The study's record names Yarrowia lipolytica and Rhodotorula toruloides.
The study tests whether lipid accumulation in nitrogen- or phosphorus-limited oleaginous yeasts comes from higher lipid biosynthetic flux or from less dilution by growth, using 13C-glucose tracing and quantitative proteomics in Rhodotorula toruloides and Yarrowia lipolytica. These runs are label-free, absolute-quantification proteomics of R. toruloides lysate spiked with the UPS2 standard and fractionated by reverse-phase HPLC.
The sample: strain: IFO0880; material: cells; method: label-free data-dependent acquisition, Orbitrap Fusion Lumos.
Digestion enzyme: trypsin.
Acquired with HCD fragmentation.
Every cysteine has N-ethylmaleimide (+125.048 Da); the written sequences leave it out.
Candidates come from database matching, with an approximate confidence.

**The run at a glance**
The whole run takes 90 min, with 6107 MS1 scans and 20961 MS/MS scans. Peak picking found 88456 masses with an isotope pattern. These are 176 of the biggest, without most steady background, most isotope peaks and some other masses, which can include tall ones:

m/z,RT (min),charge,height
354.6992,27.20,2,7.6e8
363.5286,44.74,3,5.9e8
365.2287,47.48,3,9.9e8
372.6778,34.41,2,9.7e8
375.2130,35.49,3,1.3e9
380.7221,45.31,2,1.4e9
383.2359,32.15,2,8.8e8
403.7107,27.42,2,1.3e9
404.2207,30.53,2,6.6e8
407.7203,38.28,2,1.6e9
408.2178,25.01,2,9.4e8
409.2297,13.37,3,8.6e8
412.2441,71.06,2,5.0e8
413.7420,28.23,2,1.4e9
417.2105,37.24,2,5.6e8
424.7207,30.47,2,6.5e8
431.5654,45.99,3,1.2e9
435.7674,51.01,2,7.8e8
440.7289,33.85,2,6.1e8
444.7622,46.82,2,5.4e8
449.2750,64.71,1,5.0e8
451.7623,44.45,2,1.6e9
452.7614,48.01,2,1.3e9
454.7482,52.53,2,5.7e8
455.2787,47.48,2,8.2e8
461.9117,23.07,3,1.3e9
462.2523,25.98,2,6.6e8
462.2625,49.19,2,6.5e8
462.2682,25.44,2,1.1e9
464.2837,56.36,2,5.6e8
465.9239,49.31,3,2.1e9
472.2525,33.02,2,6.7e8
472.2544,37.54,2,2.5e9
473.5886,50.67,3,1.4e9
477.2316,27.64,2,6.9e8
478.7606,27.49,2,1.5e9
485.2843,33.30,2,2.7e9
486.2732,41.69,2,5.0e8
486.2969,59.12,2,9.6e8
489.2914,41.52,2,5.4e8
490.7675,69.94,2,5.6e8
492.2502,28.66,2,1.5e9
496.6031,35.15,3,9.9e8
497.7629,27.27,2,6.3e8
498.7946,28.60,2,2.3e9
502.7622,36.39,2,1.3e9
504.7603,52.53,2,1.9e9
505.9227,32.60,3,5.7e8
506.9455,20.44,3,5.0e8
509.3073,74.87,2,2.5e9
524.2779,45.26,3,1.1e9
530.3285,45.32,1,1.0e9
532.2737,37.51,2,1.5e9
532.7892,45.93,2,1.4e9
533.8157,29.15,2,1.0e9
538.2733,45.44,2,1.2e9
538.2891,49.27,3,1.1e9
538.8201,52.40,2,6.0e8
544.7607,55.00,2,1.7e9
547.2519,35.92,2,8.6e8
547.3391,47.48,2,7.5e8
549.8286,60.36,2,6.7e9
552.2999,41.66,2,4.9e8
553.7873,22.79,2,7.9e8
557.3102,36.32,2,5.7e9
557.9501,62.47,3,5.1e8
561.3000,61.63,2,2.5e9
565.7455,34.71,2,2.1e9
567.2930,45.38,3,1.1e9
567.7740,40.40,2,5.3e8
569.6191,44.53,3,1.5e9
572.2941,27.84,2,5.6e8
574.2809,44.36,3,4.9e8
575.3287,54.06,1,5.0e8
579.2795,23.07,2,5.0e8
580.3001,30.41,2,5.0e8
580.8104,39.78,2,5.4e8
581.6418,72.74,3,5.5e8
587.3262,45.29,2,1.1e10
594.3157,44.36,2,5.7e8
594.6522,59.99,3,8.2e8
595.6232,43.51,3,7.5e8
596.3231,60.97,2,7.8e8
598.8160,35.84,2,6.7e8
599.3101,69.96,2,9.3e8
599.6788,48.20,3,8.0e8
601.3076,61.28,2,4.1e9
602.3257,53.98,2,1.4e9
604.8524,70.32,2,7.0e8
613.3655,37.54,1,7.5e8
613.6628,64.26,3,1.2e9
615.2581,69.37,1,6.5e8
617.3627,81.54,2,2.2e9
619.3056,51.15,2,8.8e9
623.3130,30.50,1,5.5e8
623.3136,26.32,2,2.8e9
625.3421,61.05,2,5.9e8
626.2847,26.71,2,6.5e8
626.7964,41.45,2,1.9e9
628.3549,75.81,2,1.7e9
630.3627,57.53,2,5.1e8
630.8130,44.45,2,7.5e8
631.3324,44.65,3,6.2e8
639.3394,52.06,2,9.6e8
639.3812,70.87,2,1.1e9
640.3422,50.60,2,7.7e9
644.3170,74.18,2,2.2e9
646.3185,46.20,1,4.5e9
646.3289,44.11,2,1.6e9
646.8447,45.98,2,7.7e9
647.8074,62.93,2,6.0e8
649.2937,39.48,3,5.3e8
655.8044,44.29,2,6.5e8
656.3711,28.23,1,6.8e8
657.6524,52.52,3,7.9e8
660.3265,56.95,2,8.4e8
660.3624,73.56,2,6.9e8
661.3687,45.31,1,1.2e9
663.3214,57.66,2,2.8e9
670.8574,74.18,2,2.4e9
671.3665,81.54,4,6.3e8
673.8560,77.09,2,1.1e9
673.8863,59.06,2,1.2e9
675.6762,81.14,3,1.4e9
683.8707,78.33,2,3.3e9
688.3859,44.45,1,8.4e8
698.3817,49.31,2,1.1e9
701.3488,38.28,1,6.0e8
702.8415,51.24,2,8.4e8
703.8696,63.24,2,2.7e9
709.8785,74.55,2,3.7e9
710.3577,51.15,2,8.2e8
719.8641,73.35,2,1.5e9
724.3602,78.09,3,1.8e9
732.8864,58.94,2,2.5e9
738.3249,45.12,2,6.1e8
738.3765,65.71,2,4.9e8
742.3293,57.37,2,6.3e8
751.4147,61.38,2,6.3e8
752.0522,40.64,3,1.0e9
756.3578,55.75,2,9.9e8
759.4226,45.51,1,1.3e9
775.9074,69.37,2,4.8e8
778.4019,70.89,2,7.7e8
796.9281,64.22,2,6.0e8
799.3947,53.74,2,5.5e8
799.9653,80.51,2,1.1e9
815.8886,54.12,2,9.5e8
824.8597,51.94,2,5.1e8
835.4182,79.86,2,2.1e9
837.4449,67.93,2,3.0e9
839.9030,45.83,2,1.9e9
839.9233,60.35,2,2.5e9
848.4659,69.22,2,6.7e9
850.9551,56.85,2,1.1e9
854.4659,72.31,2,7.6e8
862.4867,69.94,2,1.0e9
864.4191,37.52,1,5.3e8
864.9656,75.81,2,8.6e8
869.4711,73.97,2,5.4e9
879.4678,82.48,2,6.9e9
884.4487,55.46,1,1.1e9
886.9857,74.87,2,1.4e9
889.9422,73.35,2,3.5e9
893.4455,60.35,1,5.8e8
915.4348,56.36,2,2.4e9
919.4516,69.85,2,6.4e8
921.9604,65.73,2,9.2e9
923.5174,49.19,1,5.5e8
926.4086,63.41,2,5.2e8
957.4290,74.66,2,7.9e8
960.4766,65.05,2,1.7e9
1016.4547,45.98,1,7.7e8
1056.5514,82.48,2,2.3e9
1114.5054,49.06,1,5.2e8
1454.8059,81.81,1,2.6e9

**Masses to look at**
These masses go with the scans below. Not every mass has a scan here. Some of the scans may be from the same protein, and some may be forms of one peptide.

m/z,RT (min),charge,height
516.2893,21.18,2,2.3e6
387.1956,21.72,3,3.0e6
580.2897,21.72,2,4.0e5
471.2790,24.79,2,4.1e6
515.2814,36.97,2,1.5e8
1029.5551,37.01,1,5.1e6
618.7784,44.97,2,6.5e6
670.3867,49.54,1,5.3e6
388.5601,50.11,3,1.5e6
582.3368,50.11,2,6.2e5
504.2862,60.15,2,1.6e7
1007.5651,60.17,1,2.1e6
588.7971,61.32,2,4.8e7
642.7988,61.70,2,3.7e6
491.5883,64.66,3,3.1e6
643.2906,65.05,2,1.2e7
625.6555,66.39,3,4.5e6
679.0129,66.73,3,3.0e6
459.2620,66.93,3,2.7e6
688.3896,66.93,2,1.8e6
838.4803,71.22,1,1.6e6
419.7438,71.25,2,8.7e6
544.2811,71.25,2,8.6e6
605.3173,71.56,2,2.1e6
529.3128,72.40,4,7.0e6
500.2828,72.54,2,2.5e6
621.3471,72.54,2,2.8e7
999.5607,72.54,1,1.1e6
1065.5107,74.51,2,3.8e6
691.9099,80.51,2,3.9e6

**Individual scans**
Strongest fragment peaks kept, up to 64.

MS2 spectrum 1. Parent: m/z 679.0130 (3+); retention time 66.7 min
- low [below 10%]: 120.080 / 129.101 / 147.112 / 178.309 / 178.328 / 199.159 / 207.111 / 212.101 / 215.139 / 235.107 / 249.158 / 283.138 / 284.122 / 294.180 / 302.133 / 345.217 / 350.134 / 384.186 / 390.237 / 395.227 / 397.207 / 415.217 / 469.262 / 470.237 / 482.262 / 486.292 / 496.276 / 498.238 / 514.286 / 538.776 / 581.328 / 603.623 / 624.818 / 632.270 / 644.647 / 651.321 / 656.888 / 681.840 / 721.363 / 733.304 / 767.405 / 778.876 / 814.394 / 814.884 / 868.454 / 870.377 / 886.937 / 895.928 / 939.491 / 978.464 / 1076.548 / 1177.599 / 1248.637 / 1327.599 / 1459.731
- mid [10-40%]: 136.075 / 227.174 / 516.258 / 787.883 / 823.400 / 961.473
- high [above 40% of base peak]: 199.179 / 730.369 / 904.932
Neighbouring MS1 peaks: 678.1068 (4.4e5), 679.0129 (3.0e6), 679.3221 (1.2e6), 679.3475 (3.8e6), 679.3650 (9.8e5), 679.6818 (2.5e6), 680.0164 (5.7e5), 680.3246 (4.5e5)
First choice: LLYADPNATHATWVSTFK (99%)
Source protein: BY PROTMAP: gi|647399608|emb|CDR44506.1| RHTO0S09e05138g1_1 [Rhodosporidium toruloides] (FGENESH: predicted gene_11.134, A0A0K3CM68)
Explained peaks: 120.080 [F immonium], 129.101 [y1-H2O], 136.075 [Y immonium], 147.112 [y1], 199.179 [a2], 207.111 [int. YA-CO], 212.101 [int. PN], 227.174 [b2], 235.107 [int. YA], 283.138 [int. PNA], 284.122 [int. ADP], 294.180 [y2], 350.134 [int. YAD], 384.186 [int. PNAT], 390.237 [b3], 395.227 [y3], 482.262 [y4], 538.776 [y9^2], 581.328 [y5], 603.623 [y16^3], 624.818 [y11^2], 681.840 [y12^2], 721.363 [y13-H2O^2], 730.369 [y13^2], 767.405 [y6], 778.876 [y14-H2O^2], 787.883 [y14^2], 814.394 [y15-H2O^2], 814.884 [y15-NH3^2], 823.400 [y15^2], 868.454 [y7], 895.928 [y16-H2O^2], 904.932 [y16^2], 939.491 [y8], 961.473 [y17^2], 1076.548 [y9], 1177.599 [y10], 1248.637 [y11], 1459.731 [y13]

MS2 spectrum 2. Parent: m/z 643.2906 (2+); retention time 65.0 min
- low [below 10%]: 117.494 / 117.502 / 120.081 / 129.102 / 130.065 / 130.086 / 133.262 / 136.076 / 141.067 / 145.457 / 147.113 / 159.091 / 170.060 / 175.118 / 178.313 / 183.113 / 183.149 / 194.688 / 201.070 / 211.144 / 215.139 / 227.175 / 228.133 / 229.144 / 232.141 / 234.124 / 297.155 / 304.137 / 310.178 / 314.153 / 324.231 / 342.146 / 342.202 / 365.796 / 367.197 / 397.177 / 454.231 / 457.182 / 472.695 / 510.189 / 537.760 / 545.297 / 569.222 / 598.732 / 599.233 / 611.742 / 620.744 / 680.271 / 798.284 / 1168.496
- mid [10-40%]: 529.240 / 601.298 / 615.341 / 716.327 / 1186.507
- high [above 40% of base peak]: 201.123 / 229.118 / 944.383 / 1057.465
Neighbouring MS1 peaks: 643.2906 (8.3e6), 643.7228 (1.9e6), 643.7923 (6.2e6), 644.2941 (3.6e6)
First choice: VEICN[Deamidated]FSGYK (99%)
Source protein: 60S ribosomal protein l24 (Rt10032_c12g4751, A0A511KMJ6)
Explained peaks: 120.081 [F immonium], 129.102 [y1-H2O], 130.086 [y1-NH3], 136.076 [Y immonium], 147.113 [y1], 201.123 [a2], 229.118 [b2], 310.178 [y2], 314.153 [int. IC-CO], 342.146 [int. IC], 342.202 [b3], 367.197 [y3], 454.231 [y4], 472.695 [y7^2], 529.240 [y8^2], 601.298 [y5], 716.327 [y6], 944.383 [y7], 1057.465 [y8], 1168.496 [y9-H2O], 1186.507 [y9]

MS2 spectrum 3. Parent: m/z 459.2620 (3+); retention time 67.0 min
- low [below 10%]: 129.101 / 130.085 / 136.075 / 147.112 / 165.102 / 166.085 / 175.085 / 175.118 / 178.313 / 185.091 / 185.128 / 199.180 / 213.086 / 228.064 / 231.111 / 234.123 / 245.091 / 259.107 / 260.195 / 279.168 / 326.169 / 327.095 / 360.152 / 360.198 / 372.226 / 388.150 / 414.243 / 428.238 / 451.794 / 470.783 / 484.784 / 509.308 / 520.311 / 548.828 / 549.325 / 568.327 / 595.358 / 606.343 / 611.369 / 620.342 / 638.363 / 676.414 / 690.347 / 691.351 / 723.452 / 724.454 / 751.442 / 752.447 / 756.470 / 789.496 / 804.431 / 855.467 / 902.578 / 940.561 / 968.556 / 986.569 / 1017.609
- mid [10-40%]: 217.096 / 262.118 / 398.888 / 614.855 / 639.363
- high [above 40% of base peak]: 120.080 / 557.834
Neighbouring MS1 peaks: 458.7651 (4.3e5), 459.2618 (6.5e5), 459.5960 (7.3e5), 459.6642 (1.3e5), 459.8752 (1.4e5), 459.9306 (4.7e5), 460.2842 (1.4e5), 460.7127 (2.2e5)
First choice: FNPDLLRPYLK (99%)
Source protein: RHTO0S05e05424g1_1 (RHTO0S_05e05424g, A0A061ATV6)
Explained peaks: 120.080 [F immonium], 129.101 [y1-H2O], 130.085 [y1-NH3], 136.075 [Y immonium], 147.112 [y1], 185.091 [int. PD-CO], 213.086 [int. PD], 234.123 [a2], 245.091 [b2-NH3], 260.195 [y2], 262.118 [b2], 326.169 [int. PDL], 372.226 [y9^3], 451.794 [y7^2], 509.308 [y8^2], 520.311 [y4], 548.828 [y9-H2O^2], 549.325 [y9-NH3^2], 557.834 [y9^2], 595.358 [int. PDLLR], 614.855 [y10^2], 676.414 [y5], 789.496 [y6], 902.578 [y7], 1017.609 [y8]

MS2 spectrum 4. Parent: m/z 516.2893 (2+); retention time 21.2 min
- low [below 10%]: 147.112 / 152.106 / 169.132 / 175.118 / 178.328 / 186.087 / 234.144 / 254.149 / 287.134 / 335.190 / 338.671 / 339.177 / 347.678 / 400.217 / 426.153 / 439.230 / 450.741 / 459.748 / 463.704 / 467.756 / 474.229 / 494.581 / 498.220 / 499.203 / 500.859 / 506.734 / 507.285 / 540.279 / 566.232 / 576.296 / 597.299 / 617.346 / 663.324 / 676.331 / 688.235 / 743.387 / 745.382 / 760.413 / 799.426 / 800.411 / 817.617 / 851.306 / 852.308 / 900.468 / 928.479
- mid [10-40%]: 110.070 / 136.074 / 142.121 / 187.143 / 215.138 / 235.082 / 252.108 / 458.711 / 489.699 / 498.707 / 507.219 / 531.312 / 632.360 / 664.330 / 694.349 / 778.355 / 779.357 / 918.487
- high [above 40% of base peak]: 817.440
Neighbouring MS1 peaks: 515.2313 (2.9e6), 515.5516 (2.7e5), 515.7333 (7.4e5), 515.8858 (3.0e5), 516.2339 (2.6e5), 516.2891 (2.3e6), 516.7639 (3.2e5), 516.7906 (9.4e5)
First choice: LTGQTPVTSK (99%)
Source protein: Ribosomal protein L5 domain-containing protein (AAT19DRAFT_16754, A0A2T0A4C1)
Explained peaks: 147.112 [y1], 186.087 [int. GQ], 187.143 [a2], 215.138 [b2], 234.144 [y2], 254.149 [b3-H2O], 287.134 [int. TGQ], 335.190 [y3], 400.217 [b4], 450.741 [y9-H2O^2], 459.748 [y9^2], 507.285 [precursor-H2O^2], 531.312 [y5], 632.360 [y6], 743.387 [y7-NH3], 760.413 [y7], 799.426 [y8-H2O], 800.411 [y8-NH3], 817.440 [y8], 900.468 [y9-H2O], 918.487 [y9]

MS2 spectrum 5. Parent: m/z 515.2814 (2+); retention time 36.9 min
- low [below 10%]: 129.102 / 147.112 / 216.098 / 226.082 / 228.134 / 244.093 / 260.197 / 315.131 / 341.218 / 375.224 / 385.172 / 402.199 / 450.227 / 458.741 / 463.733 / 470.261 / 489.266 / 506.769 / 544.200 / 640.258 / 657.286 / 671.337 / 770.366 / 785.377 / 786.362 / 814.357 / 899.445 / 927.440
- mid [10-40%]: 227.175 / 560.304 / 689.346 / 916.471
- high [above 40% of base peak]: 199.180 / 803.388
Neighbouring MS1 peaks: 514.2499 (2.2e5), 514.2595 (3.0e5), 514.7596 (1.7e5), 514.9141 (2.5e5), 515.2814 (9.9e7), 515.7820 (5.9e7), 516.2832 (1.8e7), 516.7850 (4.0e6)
First choice: LLNEANDLK (99%)
Source protein: Mitochondrial ribosomal subunit protein-domain containing protein (FGENESH: predicted gene_7.317, A0A0K3CLH9)
Explained peaks: 129.102 [y1-H2O], 147.112 [y1], 199.180 [a2], 216.098 [int. NE-CO], 226.082 [int. NE-H2O], 227.175 [b2], 228.134 [int. LN], 244.093 [int. NE], 260.197 [y2], 315.131 [int. NEA], 341.218 [b3], 375.224 [y3], 402.199 [y7^2], 450.227 [y8-NH3^2], 458.741 [y8^2], 470.261 [b4], 489.266 [y4], 506.769 [precursor-NH3^2], 560.304 [y5], 671.337 [y6-H2O], 689.346 [y6], 770.366 [b7], 785.377 [y7-H2O], 786.362 [y7-NH3], 803.388 [y7], 899.445 [y8-NH3], 916.471 [y8]

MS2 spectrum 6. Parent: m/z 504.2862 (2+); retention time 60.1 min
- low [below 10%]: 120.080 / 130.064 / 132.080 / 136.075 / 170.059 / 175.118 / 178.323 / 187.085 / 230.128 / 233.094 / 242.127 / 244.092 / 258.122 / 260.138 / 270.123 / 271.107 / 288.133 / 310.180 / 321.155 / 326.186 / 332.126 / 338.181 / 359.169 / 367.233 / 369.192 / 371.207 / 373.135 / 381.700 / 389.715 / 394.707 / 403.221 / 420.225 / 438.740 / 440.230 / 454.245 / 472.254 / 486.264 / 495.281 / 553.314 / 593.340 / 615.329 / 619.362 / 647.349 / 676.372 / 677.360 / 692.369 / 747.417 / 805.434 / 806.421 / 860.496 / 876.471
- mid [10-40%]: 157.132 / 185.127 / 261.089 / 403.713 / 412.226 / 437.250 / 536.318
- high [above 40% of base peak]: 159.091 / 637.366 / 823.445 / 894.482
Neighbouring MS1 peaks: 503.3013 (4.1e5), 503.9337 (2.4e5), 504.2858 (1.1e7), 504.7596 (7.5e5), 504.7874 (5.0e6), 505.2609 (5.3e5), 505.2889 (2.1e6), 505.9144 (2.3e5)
First choice: IAWTVVYR (99%)
Source protein: 60S ribosomal protein l24 (Rt10032_c12g4751, A0A511KMJ6)
Explained peaks: 136.075 [Y immonium], 157.132 [a2], 159.091 [W immonium], 175.118 [y1], 185.127 [b2], 230.128 [int. AW-CO], 258.122 [int. AW], 260.138 [int. WT-CO], 270.123 [int. WT-H2O], 288.133 [int. WT], 310.180 [y5-H2O^2], 321.155 [y2-NH3], 338.181 [y2], 359.169 [int. AWT], 371.207 [b3], 403.221 [y6-H2O^2], 403.713 [y6-NH3^2], 412.226 [y6^2], 420.225 [y3-NH3], 437.250 [y3], 438.740 [y7-H2O^2], 454.245 [b4-H2O], 472.254 [b4], 495.281 [precursor-H2O^2], 536.318 [y4], 553.314 [b5-H2O], 637.366 [y5], 805.434 [y6-H2O], 806.421 [y6-NH3], 823.445 [y6], 876.471 [y7-H2O], 894.482 [y7]

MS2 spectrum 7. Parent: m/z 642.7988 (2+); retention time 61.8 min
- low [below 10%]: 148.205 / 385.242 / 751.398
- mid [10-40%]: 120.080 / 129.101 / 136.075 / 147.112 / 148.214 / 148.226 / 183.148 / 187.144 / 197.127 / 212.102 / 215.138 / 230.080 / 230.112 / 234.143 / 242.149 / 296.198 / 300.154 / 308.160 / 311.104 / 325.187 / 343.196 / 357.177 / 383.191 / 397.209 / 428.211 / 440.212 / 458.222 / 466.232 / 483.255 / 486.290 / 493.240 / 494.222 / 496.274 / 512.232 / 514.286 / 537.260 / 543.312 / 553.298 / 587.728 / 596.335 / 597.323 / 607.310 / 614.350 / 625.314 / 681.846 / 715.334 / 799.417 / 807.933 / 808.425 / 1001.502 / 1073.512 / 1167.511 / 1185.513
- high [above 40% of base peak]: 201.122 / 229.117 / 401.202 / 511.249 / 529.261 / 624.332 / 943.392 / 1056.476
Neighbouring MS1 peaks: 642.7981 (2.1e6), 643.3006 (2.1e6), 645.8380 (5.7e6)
Relative to scan 2, this peptide measures about 0.98 Da lighter. The peaks in common include that scan's b2 and y1. Shifted by that mass: that scan's y6 to 715.334, y7 to 943.392, y8 to 1056.476, y9 to 1185.513.
First choice: VEICNFSGYK (99%)
Source protein: 60S ribosomal protein l24 (Rt10032_c12g4751, A0A511KMJ6)
Explained peaks: 120.080 [F immonium], 129.101 [y1-H2O], 136.075 [Y immonium], 147.112 [y1], 201.122 [a2], 229.117 [b2], 715.334 [y6], 943.392 [y7], 1056.476 [y8], 1167.511 [y9-H2O], 1185.513 [y9]

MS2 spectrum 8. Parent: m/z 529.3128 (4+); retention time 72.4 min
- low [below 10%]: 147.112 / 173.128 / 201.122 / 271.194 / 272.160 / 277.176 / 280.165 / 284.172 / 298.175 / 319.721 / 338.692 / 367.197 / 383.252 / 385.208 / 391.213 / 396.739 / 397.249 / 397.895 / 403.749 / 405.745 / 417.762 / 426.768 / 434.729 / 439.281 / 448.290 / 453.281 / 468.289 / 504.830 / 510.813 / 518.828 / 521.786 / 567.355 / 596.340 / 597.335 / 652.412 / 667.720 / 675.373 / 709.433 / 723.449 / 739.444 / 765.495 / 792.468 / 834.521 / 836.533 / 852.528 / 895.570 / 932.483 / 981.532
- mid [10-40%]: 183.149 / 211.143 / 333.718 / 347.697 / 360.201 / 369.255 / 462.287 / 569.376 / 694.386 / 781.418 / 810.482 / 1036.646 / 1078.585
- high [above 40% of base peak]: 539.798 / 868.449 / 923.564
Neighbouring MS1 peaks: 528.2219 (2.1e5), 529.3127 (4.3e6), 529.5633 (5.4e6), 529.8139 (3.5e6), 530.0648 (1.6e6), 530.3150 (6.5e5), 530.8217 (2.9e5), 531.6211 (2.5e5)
First choice: ISIRVPVSALPLSSPEALHK (99%)
Source protein: Mitochondrial ribosomal subunit protein-domain containing protein (FGENESH: predicted gene_7.317, A0A0K3CLH9)
Explained peaks: 147.112 [y1], 173.128 [a2], 183.149 [int. LP-CO], 201.122 [b2], 211.143 [int. LP], 272.160 [int. SAL], 280.165 [int. PLS-H2O], 284.172 [y2], 298.175 [int. PLS], 333.718 [b6^2], 338.692 [y6-H2O^2], 347.697 [y6^2], 360.201 [y10^3], 383.252 [b7^2], 385.208 [int. PLSS], 391.213 [y7^2], 397.895 [y11^3], 417.762 [b8-H2O^2], 426.768 [b8^2], 434.729 [y8^2], 453.281 [b4-NH3], 462.287 [b9^2], 468.289 [y4], 518.828 [b10^2], 539.798 [y10^2], 567.355 [b11^2], 569.376 [b5], 596.340 [y11^2], 597.335 [y5], 667.720 [y19^3], 675.373 [y13^2], 694.386 [y6], 765.495 [b7], 781.418 [y7], 834.521 [b8-H2O], 852.528 [b8], 868.449 [y8], 895.570 [a9], 923.564 [b9], 981.532 [y9], 1036.646 [b10], 1078.585 [y10]

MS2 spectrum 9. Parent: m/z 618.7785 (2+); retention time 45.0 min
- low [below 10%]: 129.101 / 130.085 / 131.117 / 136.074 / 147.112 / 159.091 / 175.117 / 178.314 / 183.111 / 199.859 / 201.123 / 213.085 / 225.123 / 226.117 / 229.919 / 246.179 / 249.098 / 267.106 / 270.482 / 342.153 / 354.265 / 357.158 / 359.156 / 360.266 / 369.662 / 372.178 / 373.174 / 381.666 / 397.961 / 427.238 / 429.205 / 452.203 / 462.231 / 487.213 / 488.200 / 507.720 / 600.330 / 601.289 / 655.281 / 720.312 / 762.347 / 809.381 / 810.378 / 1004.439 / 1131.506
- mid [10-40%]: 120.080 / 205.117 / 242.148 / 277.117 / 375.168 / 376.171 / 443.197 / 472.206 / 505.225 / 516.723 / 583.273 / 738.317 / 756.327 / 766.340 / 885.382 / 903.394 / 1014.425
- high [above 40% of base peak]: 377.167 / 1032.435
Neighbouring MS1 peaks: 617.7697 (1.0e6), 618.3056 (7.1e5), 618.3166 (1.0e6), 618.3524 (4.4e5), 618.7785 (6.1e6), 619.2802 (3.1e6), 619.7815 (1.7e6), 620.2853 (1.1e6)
First choice: EHPYGATFEVS (99%)
Source protein: Alcohol acetyltransferase (AAT19DRAFT_13960, A0A2T0AAA6)
Explained peaks: 120.080 [F immonium], 136.074 [Y immonium], 205.117 [y2], 249.098 [b2-H2O], 267.106 [b2], 277.117 [int. FE], 369.662 [b7-H2O^2], 443.197 [b8-H2O^2], 452.203 [b8^2], 507.720 [b9-H2O^2], 516.723 [b9^2], 655.281 [b6], 738.317 [b7-H2O], 756.327 [b7], 885.382 [b8-H2O], 903.394 [b8], 1004.439 [a9], 1014.425 [b9-H2O], 1032.435 [b9], 1131.506 [b10]

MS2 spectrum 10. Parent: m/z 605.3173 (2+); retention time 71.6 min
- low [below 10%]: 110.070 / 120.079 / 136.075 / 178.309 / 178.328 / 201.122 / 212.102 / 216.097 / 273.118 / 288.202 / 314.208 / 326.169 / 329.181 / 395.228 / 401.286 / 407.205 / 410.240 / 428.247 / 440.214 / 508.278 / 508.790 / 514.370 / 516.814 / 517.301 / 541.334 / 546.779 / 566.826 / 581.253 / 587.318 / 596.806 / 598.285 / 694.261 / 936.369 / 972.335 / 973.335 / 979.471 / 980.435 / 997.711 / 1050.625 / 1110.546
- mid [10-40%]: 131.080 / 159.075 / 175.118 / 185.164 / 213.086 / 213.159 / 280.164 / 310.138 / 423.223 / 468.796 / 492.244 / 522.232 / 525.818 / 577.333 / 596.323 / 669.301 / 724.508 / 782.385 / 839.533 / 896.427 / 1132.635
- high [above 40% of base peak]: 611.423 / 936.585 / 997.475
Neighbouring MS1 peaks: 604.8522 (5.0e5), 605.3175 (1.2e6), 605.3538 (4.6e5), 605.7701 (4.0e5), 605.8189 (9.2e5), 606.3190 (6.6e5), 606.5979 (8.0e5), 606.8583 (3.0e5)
First choice: VITNIFDTMR (99%)
Source protein: Sec7 domain-containing protein (AAT19DRAFT_13738, A0A2T0ACF8)
Explained peaks: 120.079 [F immonium], 175.118 [y1], 185.164 [a2], 213.159 [b2], 314.208 [b3], 329.181 [int. ITN], 407.205 [y3], 410.240 [b4-H2O], 428.247 [b4], 522.232 [y4], 541.334 [b5], 546.779 [y9-H2O^2], 596.806 [precursor-NH3^2], 669.301 [y5], 782.385 [y6], 896.427 [y7], 979.471 [y8-H2O], 980.435 [y8-NH3], 997.475 [y8], 1110.546 [y9]
Likely also present: SANPDLPILIR (2+), giving 159.075 [b2], 273.118 [b3], 288.202 [y2], 401.286 [y3], 514.370 [y4], 598.285 [b6], 611.423 [y5], 724.508 [y6], 839.533 [y7], 936.585 [y8], 1050.625 [y9]

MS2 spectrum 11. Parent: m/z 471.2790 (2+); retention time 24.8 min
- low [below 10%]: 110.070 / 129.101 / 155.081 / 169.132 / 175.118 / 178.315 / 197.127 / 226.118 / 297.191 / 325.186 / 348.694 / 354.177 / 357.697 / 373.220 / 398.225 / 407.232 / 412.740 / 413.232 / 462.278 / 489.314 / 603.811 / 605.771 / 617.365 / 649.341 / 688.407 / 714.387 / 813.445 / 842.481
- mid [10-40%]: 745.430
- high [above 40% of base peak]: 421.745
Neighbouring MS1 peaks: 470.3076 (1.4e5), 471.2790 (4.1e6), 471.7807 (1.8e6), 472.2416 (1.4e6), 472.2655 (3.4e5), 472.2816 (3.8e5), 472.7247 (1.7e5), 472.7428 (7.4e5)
First choice: VPQGAKVSR (99%)
Source protein: 60S ribosomal protein l24 (Rt10032_c12g4751, A0A511KMJ6)
Explained peaks: 169.132 [a2], 175.118 [y1], 197.127 [b2], 226.118 [int. PQ], 297.191 [a3], 325.186 [b3], 354.177 [int. PQGA], 373.220 [y7^2], 412.740 [y8-H2O^2], 413.232 [y8-NH3^2], 421.745 [y8^2], 462.278 [precursor-H2O^2], 489.314 [y4], 617.365 [y6], 745.430 [y7], 842.481 [y8]

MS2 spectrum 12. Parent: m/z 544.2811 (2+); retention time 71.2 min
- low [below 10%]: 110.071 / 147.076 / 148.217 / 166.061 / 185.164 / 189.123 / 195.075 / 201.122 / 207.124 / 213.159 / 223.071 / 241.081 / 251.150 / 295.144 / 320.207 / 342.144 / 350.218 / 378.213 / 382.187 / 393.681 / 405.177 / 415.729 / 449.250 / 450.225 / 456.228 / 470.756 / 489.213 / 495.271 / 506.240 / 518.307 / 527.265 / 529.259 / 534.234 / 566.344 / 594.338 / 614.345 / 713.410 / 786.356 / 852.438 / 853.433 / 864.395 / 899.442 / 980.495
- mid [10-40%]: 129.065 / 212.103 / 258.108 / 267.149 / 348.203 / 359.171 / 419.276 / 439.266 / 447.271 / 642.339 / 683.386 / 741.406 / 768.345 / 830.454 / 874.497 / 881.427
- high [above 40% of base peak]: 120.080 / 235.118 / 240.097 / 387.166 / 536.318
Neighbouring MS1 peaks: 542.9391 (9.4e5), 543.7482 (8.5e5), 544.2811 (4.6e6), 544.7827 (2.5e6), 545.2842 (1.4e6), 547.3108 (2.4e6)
First choice: EQFFPHLVA (99%)
Source protein: BY PROTMAP: gi|647399608|emb|CDR44506.1| RHTO0S09e05138g1_1 [Rhodosporidium toruloides] (FGENESH: predicted gene_11.134, A0A0K3CM68)
Explained peaks: 110.071 [H immonium], 120.080 [F immonium], 185.164 [int. LV-CO], 189.123 [y2], 207.124 [int. PH-CO], 213.159 [int. LV], 235.118 [int. PH], 240.097 [b2-H2O], 241.081 [b2-NH3], 251.150 [int. HL], 258.108 [b2], 267.149 [int. FF-CO], 295.144 [int. FF], 348.203 [int. PHL], 350.218 [int. HLV], 382.187 [int. FPH], 387.166 [b3-H2O], 393.681 [b6^2], 405.177 [b3], 415.729 [y7^2], 439.266 [y4], 447.271 [int. PHLV], 450.225 [b7^2], 495.271 [int. FPHL], 529.259 [int. FFPH], 534.234 [b4-H2O], 536.318 [y5], 683.386 [y6], 768.345 [b6-H2O], 786.356 [b6], 830.454 [y7], 881.427 [b7-H2O], 899.442 [b7], 980.495 [b8-H2O]

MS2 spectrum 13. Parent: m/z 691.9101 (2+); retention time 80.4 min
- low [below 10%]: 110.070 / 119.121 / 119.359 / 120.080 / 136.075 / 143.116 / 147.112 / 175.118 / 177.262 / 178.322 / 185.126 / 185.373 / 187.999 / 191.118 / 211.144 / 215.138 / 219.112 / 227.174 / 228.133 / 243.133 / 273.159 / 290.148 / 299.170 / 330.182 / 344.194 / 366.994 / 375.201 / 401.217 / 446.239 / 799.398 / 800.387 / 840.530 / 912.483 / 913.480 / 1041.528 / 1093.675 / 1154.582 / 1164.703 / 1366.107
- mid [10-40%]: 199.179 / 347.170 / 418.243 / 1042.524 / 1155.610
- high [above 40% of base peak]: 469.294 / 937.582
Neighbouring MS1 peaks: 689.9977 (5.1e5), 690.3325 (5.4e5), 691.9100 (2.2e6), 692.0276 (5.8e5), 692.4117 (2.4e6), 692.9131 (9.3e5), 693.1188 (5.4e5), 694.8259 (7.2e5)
First choice: AFAGVPPIVAITAR (55%) / AFAGVPPLVAITAR (30%)
The sequence fits with Ile and with Leu.
Source protein: Alcohol acetyltransferase (AAT19DRAFT_13960, A0A2T0AAA6)
Explained peaks (first sequence): 120.080 [F immonium], 175.118 [y1], 185.126 [int. AI], 191.118 [a2], 211.144 [int. PI], 215.138 [int. IT], 219.112 [b2], 228.133 [int. AGV], 290.148 [b3], 330.182 [y3-NH3], 347.170 [b4], 375.201 [int. FAGV], 418.243 [a5], 446.239 [b5], 469.294 [y9^2], 840.530 [y8], 937.582 [y9], 1093.675 [y11], 1164.703 [y12]

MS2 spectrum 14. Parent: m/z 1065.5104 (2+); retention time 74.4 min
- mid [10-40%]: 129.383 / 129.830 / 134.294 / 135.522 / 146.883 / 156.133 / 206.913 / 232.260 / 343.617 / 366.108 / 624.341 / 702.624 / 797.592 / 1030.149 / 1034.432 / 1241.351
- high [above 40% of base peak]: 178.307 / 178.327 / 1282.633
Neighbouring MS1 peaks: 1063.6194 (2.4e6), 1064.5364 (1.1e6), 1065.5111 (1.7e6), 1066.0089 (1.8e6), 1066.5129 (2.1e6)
First choice: unassigned

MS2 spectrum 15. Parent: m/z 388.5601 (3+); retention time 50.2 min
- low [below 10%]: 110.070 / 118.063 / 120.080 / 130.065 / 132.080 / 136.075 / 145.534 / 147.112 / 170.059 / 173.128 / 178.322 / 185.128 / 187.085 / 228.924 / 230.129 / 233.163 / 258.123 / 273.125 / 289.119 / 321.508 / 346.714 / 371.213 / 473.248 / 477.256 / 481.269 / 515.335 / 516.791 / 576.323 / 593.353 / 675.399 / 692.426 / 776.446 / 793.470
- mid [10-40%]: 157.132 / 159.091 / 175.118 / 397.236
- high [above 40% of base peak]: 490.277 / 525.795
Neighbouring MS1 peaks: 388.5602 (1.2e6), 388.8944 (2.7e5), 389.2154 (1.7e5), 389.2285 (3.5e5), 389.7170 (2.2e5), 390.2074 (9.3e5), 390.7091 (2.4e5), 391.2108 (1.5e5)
Compared with scan 6, the neutral mass is about 156.10 Da heavier. Recurring here: scan 6's b2, b3 and y1. Shifted by that mass, divided by the ion's charge: scan 6's y3 to 593.353 (y4 here), y4 to 692.426 (y5 here), y5 to 793.470 (y6 here), y6^2 to 490.277 (y7^2 here).
First choice: IAWTVVYRR (99%)
Source protein: 60S ribosomal protein l24 (Rt10032_c12g4751, A0A511KMJ6)
Explained peaks: 136.075 [Y immonium], 157.132 [a2], 159.091 [W immonium], 175.118 [y1], 185.128 [b2], 230.129 [int. AW-CO], 258.123 [int. AW], 346.714 [y5^2], 371.213 [b3], 397.236 [y6^2], 477.256 [y3-NH3], 481.269 [y7-H2O^2], 490.277 [y7^2], 516.791 [y8-H2O^2], 525.795 [y8^2], 576.323 [y4-NH3], 593.353 [y4], 675.399 [y5-NH3], 692.426 [y5], 776.446 [y6-NH3], 793.470 [y6]

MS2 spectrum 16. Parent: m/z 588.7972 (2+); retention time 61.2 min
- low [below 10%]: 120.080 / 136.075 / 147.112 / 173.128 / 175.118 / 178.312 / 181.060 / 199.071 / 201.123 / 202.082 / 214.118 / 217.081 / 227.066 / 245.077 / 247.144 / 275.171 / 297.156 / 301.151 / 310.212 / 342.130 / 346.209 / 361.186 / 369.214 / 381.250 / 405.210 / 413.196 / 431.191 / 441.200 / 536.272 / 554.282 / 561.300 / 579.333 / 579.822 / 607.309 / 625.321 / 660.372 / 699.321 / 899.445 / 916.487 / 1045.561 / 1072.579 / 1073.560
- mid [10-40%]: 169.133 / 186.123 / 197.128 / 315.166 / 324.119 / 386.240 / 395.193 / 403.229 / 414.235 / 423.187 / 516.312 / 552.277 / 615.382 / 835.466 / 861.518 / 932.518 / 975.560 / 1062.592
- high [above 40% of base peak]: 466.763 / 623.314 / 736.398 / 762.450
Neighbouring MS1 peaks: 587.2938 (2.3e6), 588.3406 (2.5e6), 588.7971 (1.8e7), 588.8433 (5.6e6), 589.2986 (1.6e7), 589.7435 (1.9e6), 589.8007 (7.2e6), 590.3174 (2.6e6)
First choice: EDPVLAFTER (99%)
Source protein: BY PROTMAP: gi|647399608|emb|CDR44506.1| RHTO0S09e05138g1_1 [Rhodosporidium toruloides] (FGENESH: predicted gene_11.134, A0A0K3CM68)
Explained peaks: 120.080 [F immonium], 169.133 [int. PV-CO], 175.118 [y1], 197.128 [int. PV], 217.081 [a2], 227.066 [b2-H2O], 245.077 [b2], 310.212 [int. PVL], 324.119 [b3-H2O], 342.130 [b3], 381.250 [int. PVLA], 405.210 [y3], 423.187 [b4-H2O], 441.200 [b4], 466.763 [y8^2], 536.272 [b5-H2O], 552.277 [y4], 554.282 [b5], 607.309 [b6-H2O], 623.314 [y5], 625.321 [b6], 736.398 [y6], 835.466 [y7], 932.518 [y8]
Likely also present: LSNVFVIGAGAK (2+), giving 147.112 [y1], 201.123 [b2], 275.171 [y3], 315.166 [b3], 346.209 [y4], 403.229 [y5], 414.235 [b4], 516.312 [y6], 561.300 [b5], 615.382 [y7], 660.372 [b6], 762.450 [y8], 861.518 [y9], 975.560 [y10], 1062.592 [y11]

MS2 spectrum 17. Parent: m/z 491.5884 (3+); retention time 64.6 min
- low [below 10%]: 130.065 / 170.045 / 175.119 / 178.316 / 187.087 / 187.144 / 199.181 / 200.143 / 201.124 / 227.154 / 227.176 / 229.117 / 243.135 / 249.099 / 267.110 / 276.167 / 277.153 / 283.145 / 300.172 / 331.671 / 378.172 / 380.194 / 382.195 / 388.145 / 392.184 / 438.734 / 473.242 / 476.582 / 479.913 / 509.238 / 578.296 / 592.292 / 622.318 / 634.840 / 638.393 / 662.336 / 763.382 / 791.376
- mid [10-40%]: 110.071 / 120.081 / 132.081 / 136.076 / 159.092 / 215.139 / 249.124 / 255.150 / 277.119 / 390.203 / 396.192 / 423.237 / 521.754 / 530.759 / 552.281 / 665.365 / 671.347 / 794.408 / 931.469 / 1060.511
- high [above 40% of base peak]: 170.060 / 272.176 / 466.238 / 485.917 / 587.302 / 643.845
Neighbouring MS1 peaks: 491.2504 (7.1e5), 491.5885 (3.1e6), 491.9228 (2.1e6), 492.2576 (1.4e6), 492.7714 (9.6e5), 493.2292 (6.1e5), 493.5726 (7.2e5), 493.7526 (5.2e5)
First choice: WIIEHEIEFTR (99%)
Source protein: BY PROTMAP: gi|647399608|emb|CDR44506.1| RHTO0S09e05138g1_1 [Rhodosporidium toruloides] (FGENESH: predicted gene_11.134, A0A0K3CM68)
Explained peaks: 110.071 [H immonium], 120.081 [F immonium], 159.092 [W immonium], 175.119 [y1], 199.181 [int. II-CO], 215.139 [int. IE-CO], 227.176 [int. II], 243.135 [int. IE], 249.099 [int. EH-H2O], 249.124 [int. FT], 267.110 [int. EH], 272.176 [a2], 276.167 [y2], 277.119 [int. EF], 300.172 [b2], 380.194 [int. IEH], 390.203 [int. IEF], 423.237 [y3], 466.238 [y7^2], 485.917 [precursor-NH3^3], 509.238 [int. IEHE], 521.754 [y8-H2O^2], 530.759 [y8^2], 552.281 [y4], 578.296 [y9-H2O^2], 587.302 [y9^2], 634.840 [y10-H2O^2], 643.845 [y10^2], 665.365 [y5], 794.408 [y6], 931.469 [y7], 1060.511 [y8]

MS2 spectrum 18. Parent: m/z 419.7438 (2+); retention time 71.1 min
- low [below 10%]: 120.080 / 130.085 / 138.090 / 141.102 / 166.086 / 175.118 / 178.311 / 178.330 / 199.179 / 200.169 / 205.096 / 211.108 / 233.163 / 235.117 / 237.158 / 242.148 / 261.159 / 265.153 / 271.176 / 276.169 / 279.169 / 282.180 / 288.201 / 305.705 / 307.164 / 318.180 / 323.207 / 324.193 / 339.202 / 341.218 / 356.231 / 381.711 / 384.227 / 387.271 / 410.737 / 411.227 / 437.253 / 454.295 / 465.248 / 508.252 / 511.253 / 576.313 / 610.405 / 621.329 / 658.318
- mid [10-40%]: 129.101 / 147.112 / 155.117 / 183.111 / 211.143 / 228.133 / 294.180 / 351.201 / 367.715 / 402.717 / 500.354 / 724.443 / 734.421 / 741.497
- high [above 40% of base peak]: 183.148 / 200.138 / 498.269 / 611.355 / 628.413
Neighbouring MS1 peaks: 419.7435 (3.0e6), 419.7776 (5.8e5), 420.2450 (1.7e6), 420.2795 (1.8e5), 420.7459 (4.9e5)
First choice: NLLFGFK (99%)
Source protein: BY PROTMAP: gi|647399608|emb|CDR44506.1| RHTO0S09e05138g1_1 [Rhodosporidium toruloides] (FGENESH: predicted gene_11.134, A0A0K3CM68)
Explained peaks: 120.080 [F immonium], 129.101 [y1-H2O], 130.085 [y1-NH3], 147.112 [y1], 200.138 [a2], 205.096 [int. FG], 211.108 [b2-NH3], 228.133 [b2], 233.163 [int. LF-CO], 261.159 [int. LF], 276.169 [y2-H2O], 294.180 [y2], 318.180 [int. LFG], 323.207 [b3-H2O], 324.193 [b3-NH3], 341.218 [b3], 351.201 [y3], 410.737 [precursor-H2O^2], 411.227 [precursor-NH3^2], 465.248 [int. LFGF], 498.269 [y4], 611.355 [y5], 724.443 [y6]

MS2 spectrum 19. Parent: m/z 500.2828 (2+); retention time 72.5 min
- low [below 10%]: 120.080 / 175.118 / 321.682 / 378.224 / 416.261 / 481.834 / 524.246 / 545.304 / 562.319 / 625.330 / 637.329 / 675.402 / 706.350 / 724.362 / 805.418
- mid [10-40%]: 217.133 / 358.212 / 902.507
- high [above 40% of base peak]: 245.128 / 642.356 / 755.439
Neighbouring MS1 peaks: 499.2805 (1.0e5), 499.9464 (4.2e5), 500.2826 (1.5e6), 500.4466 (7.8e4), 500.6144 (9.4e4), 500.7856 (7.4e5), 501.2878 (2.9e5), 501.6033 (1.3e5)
First choice: PFLPELQR (90%) / PFLPPSSVR (5%)
The evidence is split between these peptides.
Source protein: Sec7 domain-containing protein (AAT19DRAFT_13738, A0A2T0ACF8)
Explained peaks (first sequence): 120.080 [F immonium], 175.118 [y1], 217.133 [a2], 245.128 [b2], 321.682 [y5^2], 358.212 [b3], 378.224 [y6^2], 416.261 [y3], 545.304 [y4], 625.330 [y5-NH3], 642.356 [y5], 755.439 [y6], 902.507 [y7]

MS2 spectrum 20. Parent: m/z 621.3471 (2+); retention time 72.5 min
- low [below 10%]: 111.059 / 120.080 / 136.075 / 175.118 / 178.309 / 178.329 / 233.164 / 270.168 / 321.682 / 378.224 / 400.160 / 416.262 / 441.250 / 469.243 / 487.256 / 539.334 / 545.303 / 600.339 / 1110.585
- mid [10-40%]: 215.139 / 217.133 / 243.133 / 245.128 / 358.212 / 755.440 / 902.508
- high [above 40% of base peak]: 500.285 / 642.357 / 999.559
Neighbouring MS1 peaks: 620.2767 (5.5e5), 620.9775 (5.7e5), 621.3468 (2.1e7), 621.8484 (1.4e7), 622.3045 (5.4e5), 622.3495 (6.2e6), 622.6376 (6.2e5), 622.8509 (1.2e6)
Relative to scan 19, the neutral mass is about 242.13 Da heavier. The two peak together, so the shorter may have broken off the longer in the ion source. Recurring here: scan 19's y1, y3, y4, y5, y5^2, y6, y6^2 and y7. Moved by the same mass: that scan's b2 to 487.256 (b4 here), b3 to 600.339 (b5 here).
First choice: IEPFLPELQR (99%)
Source protein: Sec7 domain-containing protein (AAT19DRAFT_13738, A0A2T0ACF8)
Explained peaks: 120.080 [F immonium], 175.118 [y1], 215.139 [a2], 217.133 [int. PF-CO], 243.133 [b2], 245.128 [int. PF], 321.682 [y5^2], 358.212 [int. PFL], 378.224 [y6^2], 416.262 [y3], 469.243 [b4-H2O], 487.256 [b4], 500.285 [y8^2], 545.303 [y4], 600.339 [b5], 642.357 [y5], 755.440 [y6], 902.508 [y7], 999.559 [y8], 1110.585 [y9-H2O]

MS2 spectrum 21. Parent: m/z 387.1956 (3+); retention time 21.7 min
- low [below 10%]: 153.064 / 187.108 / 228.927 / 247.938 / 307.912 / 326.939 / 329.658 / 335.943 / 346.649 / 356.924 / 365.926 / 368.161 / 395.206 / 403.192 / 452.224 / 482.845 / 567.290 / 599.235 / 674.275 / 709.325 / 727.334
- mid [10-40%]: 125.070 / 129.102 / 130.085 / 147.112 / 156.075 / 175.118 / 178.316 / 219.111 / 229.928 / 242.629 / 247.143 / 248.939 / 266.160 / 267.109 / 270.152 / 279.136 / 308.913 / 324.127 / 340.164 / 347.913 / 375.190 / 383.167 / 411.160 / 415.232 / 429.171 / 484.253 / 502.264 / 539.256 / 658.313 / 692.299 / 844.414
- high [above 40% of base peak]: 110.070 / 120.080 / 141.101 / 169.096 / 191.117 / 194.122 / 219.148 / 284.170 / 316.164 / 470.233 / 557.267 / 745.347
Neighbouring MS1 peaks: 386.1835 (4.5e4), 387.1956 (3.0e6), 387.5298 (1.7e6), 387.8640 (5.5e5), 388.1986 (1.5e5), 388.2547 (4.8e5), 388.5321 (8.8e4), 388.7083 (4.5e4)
First choice: PAFVSTSGEHK (99%)
Source protein: BY PROTMAP: gi|647399608|emb|CDR44506.1| RHTO0S09e05138g1_1 [Rhodosporidium toruloides] (FGENESH: predicted gene_11.134, A0A0K3CM68)
Explained peaks: 110.070 [H immonium], 120.080 [F immonium], 129.102 [y1-H2O], 130.085 [y1-NH3], 141.101 [a2], 147.112 [y1], 169.096 [b2], 187.108 [int. VS], 191.117 [int. AF-CO], 219.111 [int. AF], 219.148 [int. FV-CO], 247.143 [int. FV], 266.160 [y2-H2O], 267.109 [int. EH], 279.136 [y5^2], 284.170 [y2], 316.164 [b3], 324.127 [int. GEH], 329.658 [y6^2], 395.206 [y3-H2O], 411.160 [int. SGEH], 415.232 [b4], 452.224 [y4-H2O], 470.233 [y4], 484.253 [b5-H2O], 502.264 [b5], 539.256 [y5-H2O], 557.267 [y5], 658.313 [y6], 727.334 [y7-H2O], 745.347 [y7], 844.414 [y8]

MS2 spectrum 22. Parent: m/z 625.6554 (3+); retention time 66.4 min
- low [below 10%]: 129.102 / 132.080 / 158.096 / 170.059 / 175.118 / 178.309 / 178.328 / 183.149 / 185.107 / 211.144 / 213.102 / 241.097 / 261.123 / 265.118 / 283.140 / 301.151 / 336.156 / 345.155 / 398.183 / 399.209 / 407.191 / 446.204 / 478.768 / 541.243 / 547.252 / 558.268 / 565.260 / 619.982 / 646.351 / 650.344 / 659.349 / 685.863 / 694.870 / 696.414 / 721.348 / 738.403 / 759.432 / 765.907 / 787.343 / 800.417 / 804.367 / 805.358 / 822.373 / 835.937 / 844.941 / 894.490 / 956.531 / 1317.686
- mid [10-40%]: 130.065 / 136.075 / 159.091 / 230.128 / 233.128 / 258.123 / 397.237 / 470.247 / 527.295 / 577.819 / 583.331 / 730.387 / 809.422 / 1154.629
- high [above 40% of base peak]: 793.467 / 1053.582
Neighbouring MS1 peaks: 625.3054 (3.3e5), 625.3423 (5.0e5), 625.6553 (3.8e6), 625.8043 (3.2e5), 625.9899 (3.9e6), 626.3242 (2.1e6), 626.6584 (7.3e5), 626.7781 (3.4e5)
First choice: WASAAAYTPYPLLASHR (99%)
Source protein: Sec7 domain-containing protein (AAT19DRAFT_13738, A0A2T0ACF8)
Explained peaks: 136.075 [Y immonium], 159.091 [W immonium], 175.118 [y1], 183.149 [int. PL-CO], 211.144 [int. PL], 230.128 [a2], 233.128 [int. PY-CO], 258.123 [b2], 261.123 [int. PY], 265.118 [int. YT], 301.151 [int. ASAA], 336.156 [int. AYT], 345.155 [b3], 397.237 [y7^2], 398.183 [b4-H2O], 399.209 [y3], 407.191 [int. AAYT], 470.247 [y4], 478.768 [y8^2], 527.295 [y9^2], 558.268 [b6], 577.819 [y10^2], 583.331 [y5], 619.982 [precursor-NH3^3], 650.344 [y11-H2O^2], 659.349 [y11^2], 685.863 [y12-H2O^2], 694.870 [y12^2], 696.414 [y6], 730.387 [y13^2], 765.907 [y14^2], 793.467 [y7], 800.417 [y15-H2O^2], 804.367 [b8-H2O], 809.422 [y15^2], 822.373 [b8], 835.937 [y16-H2O^2], 844.941 [y16^2], 956.531 [y8], 1053.582 [y9], 1154.629 [y10], 1317.686 [y11]

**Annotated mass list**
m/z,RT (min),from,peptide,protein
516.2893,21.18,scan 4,LTGQTPVTSK,Ribosomal protein L5 domain-containing protein (A0A2T0A4C1)
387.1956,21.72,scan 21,PAFVSTSGEHK,BY PROTMAP: gi|647399608|emb|CDR44506.1| RHTO0S09e05138g1_1 [Rhodosporidium toruloides] (A0A0K3CM68)
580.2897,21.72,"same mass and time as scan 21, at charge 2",PAFVSTSGEHK,BY PROTMAP: gi|647399608|emb|CDR44506.1| RHTO0S09e05138g1_1 [Rhodosporidium toruloides] (A0A0K3CM68)
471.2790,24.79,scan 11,VPQGAKVSR,60S ribosomal protein l24 (A0A511KMJ6)
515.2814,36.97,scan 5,LLNEANDLK,Mitochondrial ribosomal subunit protein-domain containing protein (A0A0K3CLH9)
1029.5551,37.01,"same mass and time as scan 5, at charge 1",LLNEANDLK,Mitochondrial ribosomal subunit protein-domain containing protein (A0A0K3CLH9)
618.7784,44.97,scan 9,EHPYGATFEVS,Alcohol acetyltransferase (A0A2T0AAA6)
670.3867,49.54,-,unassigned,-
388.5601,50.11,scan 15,IAWTVVYRR,60S ribosomal protein l24 (A0A511KMJ6)
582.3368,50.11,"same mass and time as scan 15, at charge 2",IAWTVVYRR,60S ribosomal protein l24 (A0A511KMJ6)
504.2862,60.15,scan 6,IAWTVVYR,60S ribosomal protein l24 (A0A511KMJ6)
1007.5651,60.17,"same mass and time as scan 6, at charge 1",IAWTVVYR,60S ribosomal protein l24 (A0A511KMJ6)
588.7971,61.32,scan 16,EDPVLAFTER,BY PROTMAP: gi|647399608|emb|CDR44506.1| RHTO0S09e05138g1_1 [Rhodosporidium toruloides] (A0A0K3CM68)
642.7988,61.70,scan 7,VEICNFSGYK,60S ribosomal protein l24 (A0A511KMJ6)
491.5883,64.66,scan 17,WIIEHEIEFTR,BY PROTMAP: gi|647399608|emb|CDR44506.1| RHTO0S09e05138g1_1 [Rhodosporidium toruloides] (A0A0K3CM68)
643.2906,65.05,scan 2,VEICN[Deamidated]FSGYK,60S ribosomal protein l24 (A0A511KMJ6)
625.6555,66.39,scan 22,WASAAAYTPYPLLASHR,Sec7 domain-containing protein (A0A2T0ACF8)
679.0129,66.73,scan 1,LLYADPNATHATWVSTFK,BY PROTMAP: gi|647399608|emb|CDR44506.1| RHTO0S09e05138g1_1 [Rhodosporidium toruloides] (A0A0K3CM68)
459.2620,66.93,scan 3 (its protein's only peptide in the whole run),FNPDLLRPYLK,RHTO0S05e05424g1_1 (A0A061ATV6) (rests on one peptide)
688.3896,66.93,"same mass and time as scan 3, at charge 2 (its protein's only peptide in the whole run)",FNPDLLRPYLK,RHTO0S05e05424g1_1 (A0A061ATV6) (rests on one peptide)
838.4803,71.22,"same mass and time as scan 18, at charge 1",NLLFGFK,BY PROTMAP: gi|647399608|emb|CDR44506.1| RHTO0S09e05138g1_1 [Rhodosporidium toruloides] (A0A0K3CM68)
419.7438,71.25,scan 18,NLLFGFK,BY PROTMAP: gi|647399608|emb|CDR44506.1| RHTO0S09e05138g1_1 [Rhodosporidium toruloides] (A0A0K3CM68)
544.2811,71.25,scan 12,EQFFPHLVA,BY PROTMAP: gi|647399608|emb|CDR44506.1| RHTO0S09e05138g1_1 [Rhodosporidium toruloides] (A0A0K3CM68)
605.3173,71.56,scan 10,VITNIFDTMR,Sec7 domain-containing protein (A0A2T0ACF8)
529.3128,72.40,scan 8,ISIRVPVSALPLSSPEALHK,Mitochondrial ribosomal subunit protein-domain containing protein (A0A0K3CLH9)
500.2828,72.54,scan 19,PFLPELQR,Sec7 domain-containing protein (A0A2T0ACF8)
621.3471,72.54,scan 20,IEPFLPELQR,Sec7 domain-containing protein (A0A2T0ACF8)
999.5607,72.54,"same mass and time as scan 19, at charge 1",PFLPELQR,Sec7 domain-containing protein (A0A2T0ACF8)
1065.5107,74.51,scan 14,unassigned,-
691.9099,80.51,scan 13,AFAGVPPIVAITAR (I or L uncertain),Alcohol acetyltransferase (A0A2T0AAA6)

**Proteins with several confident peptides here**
- Scans 1, 12, 16, 17, 18 and 21: 6 peptides of BY PROTMAP: gi|647399608|emb|CDR44506.1| RHTO0S09e05138g1_1 [Rhodosporidium toruloides] (FGENESH: predicted gene_11.134, A0A0K3CM68). These scans cover residues 93-103, 653-659, 1205-1215, 1970-1978, 2489-2506 and 3470-3479 of its 3720 residues.
- Scans 2, 6, 7, 11 and 15: 4 peptides of 60S ribosomal protein l24 (Rt10032_c12g4751, A0A511KMJ6). These scans cover residues 3-12, 49-57 and 131-139 of its 151 residues.
- Scans 5 and 8: 2 peptides of Mitochondrial ribosomal subunit protein-domain containing protein (FGENESH: predicted gene_7.317, A0A0K3CLH9). These scans cover residues 119-138 and 200-208 of its 268 residues.
- Scans 9 and 13: 2 peptides of Alcohol acetyltransferase (AAT19DRAFT_13960, A0A2T0AAA6). These scans cover residues 19-32 and 370-380 of its 470 residues.
- Scans 10, 19, 20 and 22: 4 peptides of Sec7 domain-containing protein (AAT19DRAFT_13738, A0A2T0ACF8). These scans cover residues 50-66, 432-441 and 1511-1520 of its 1599 residues.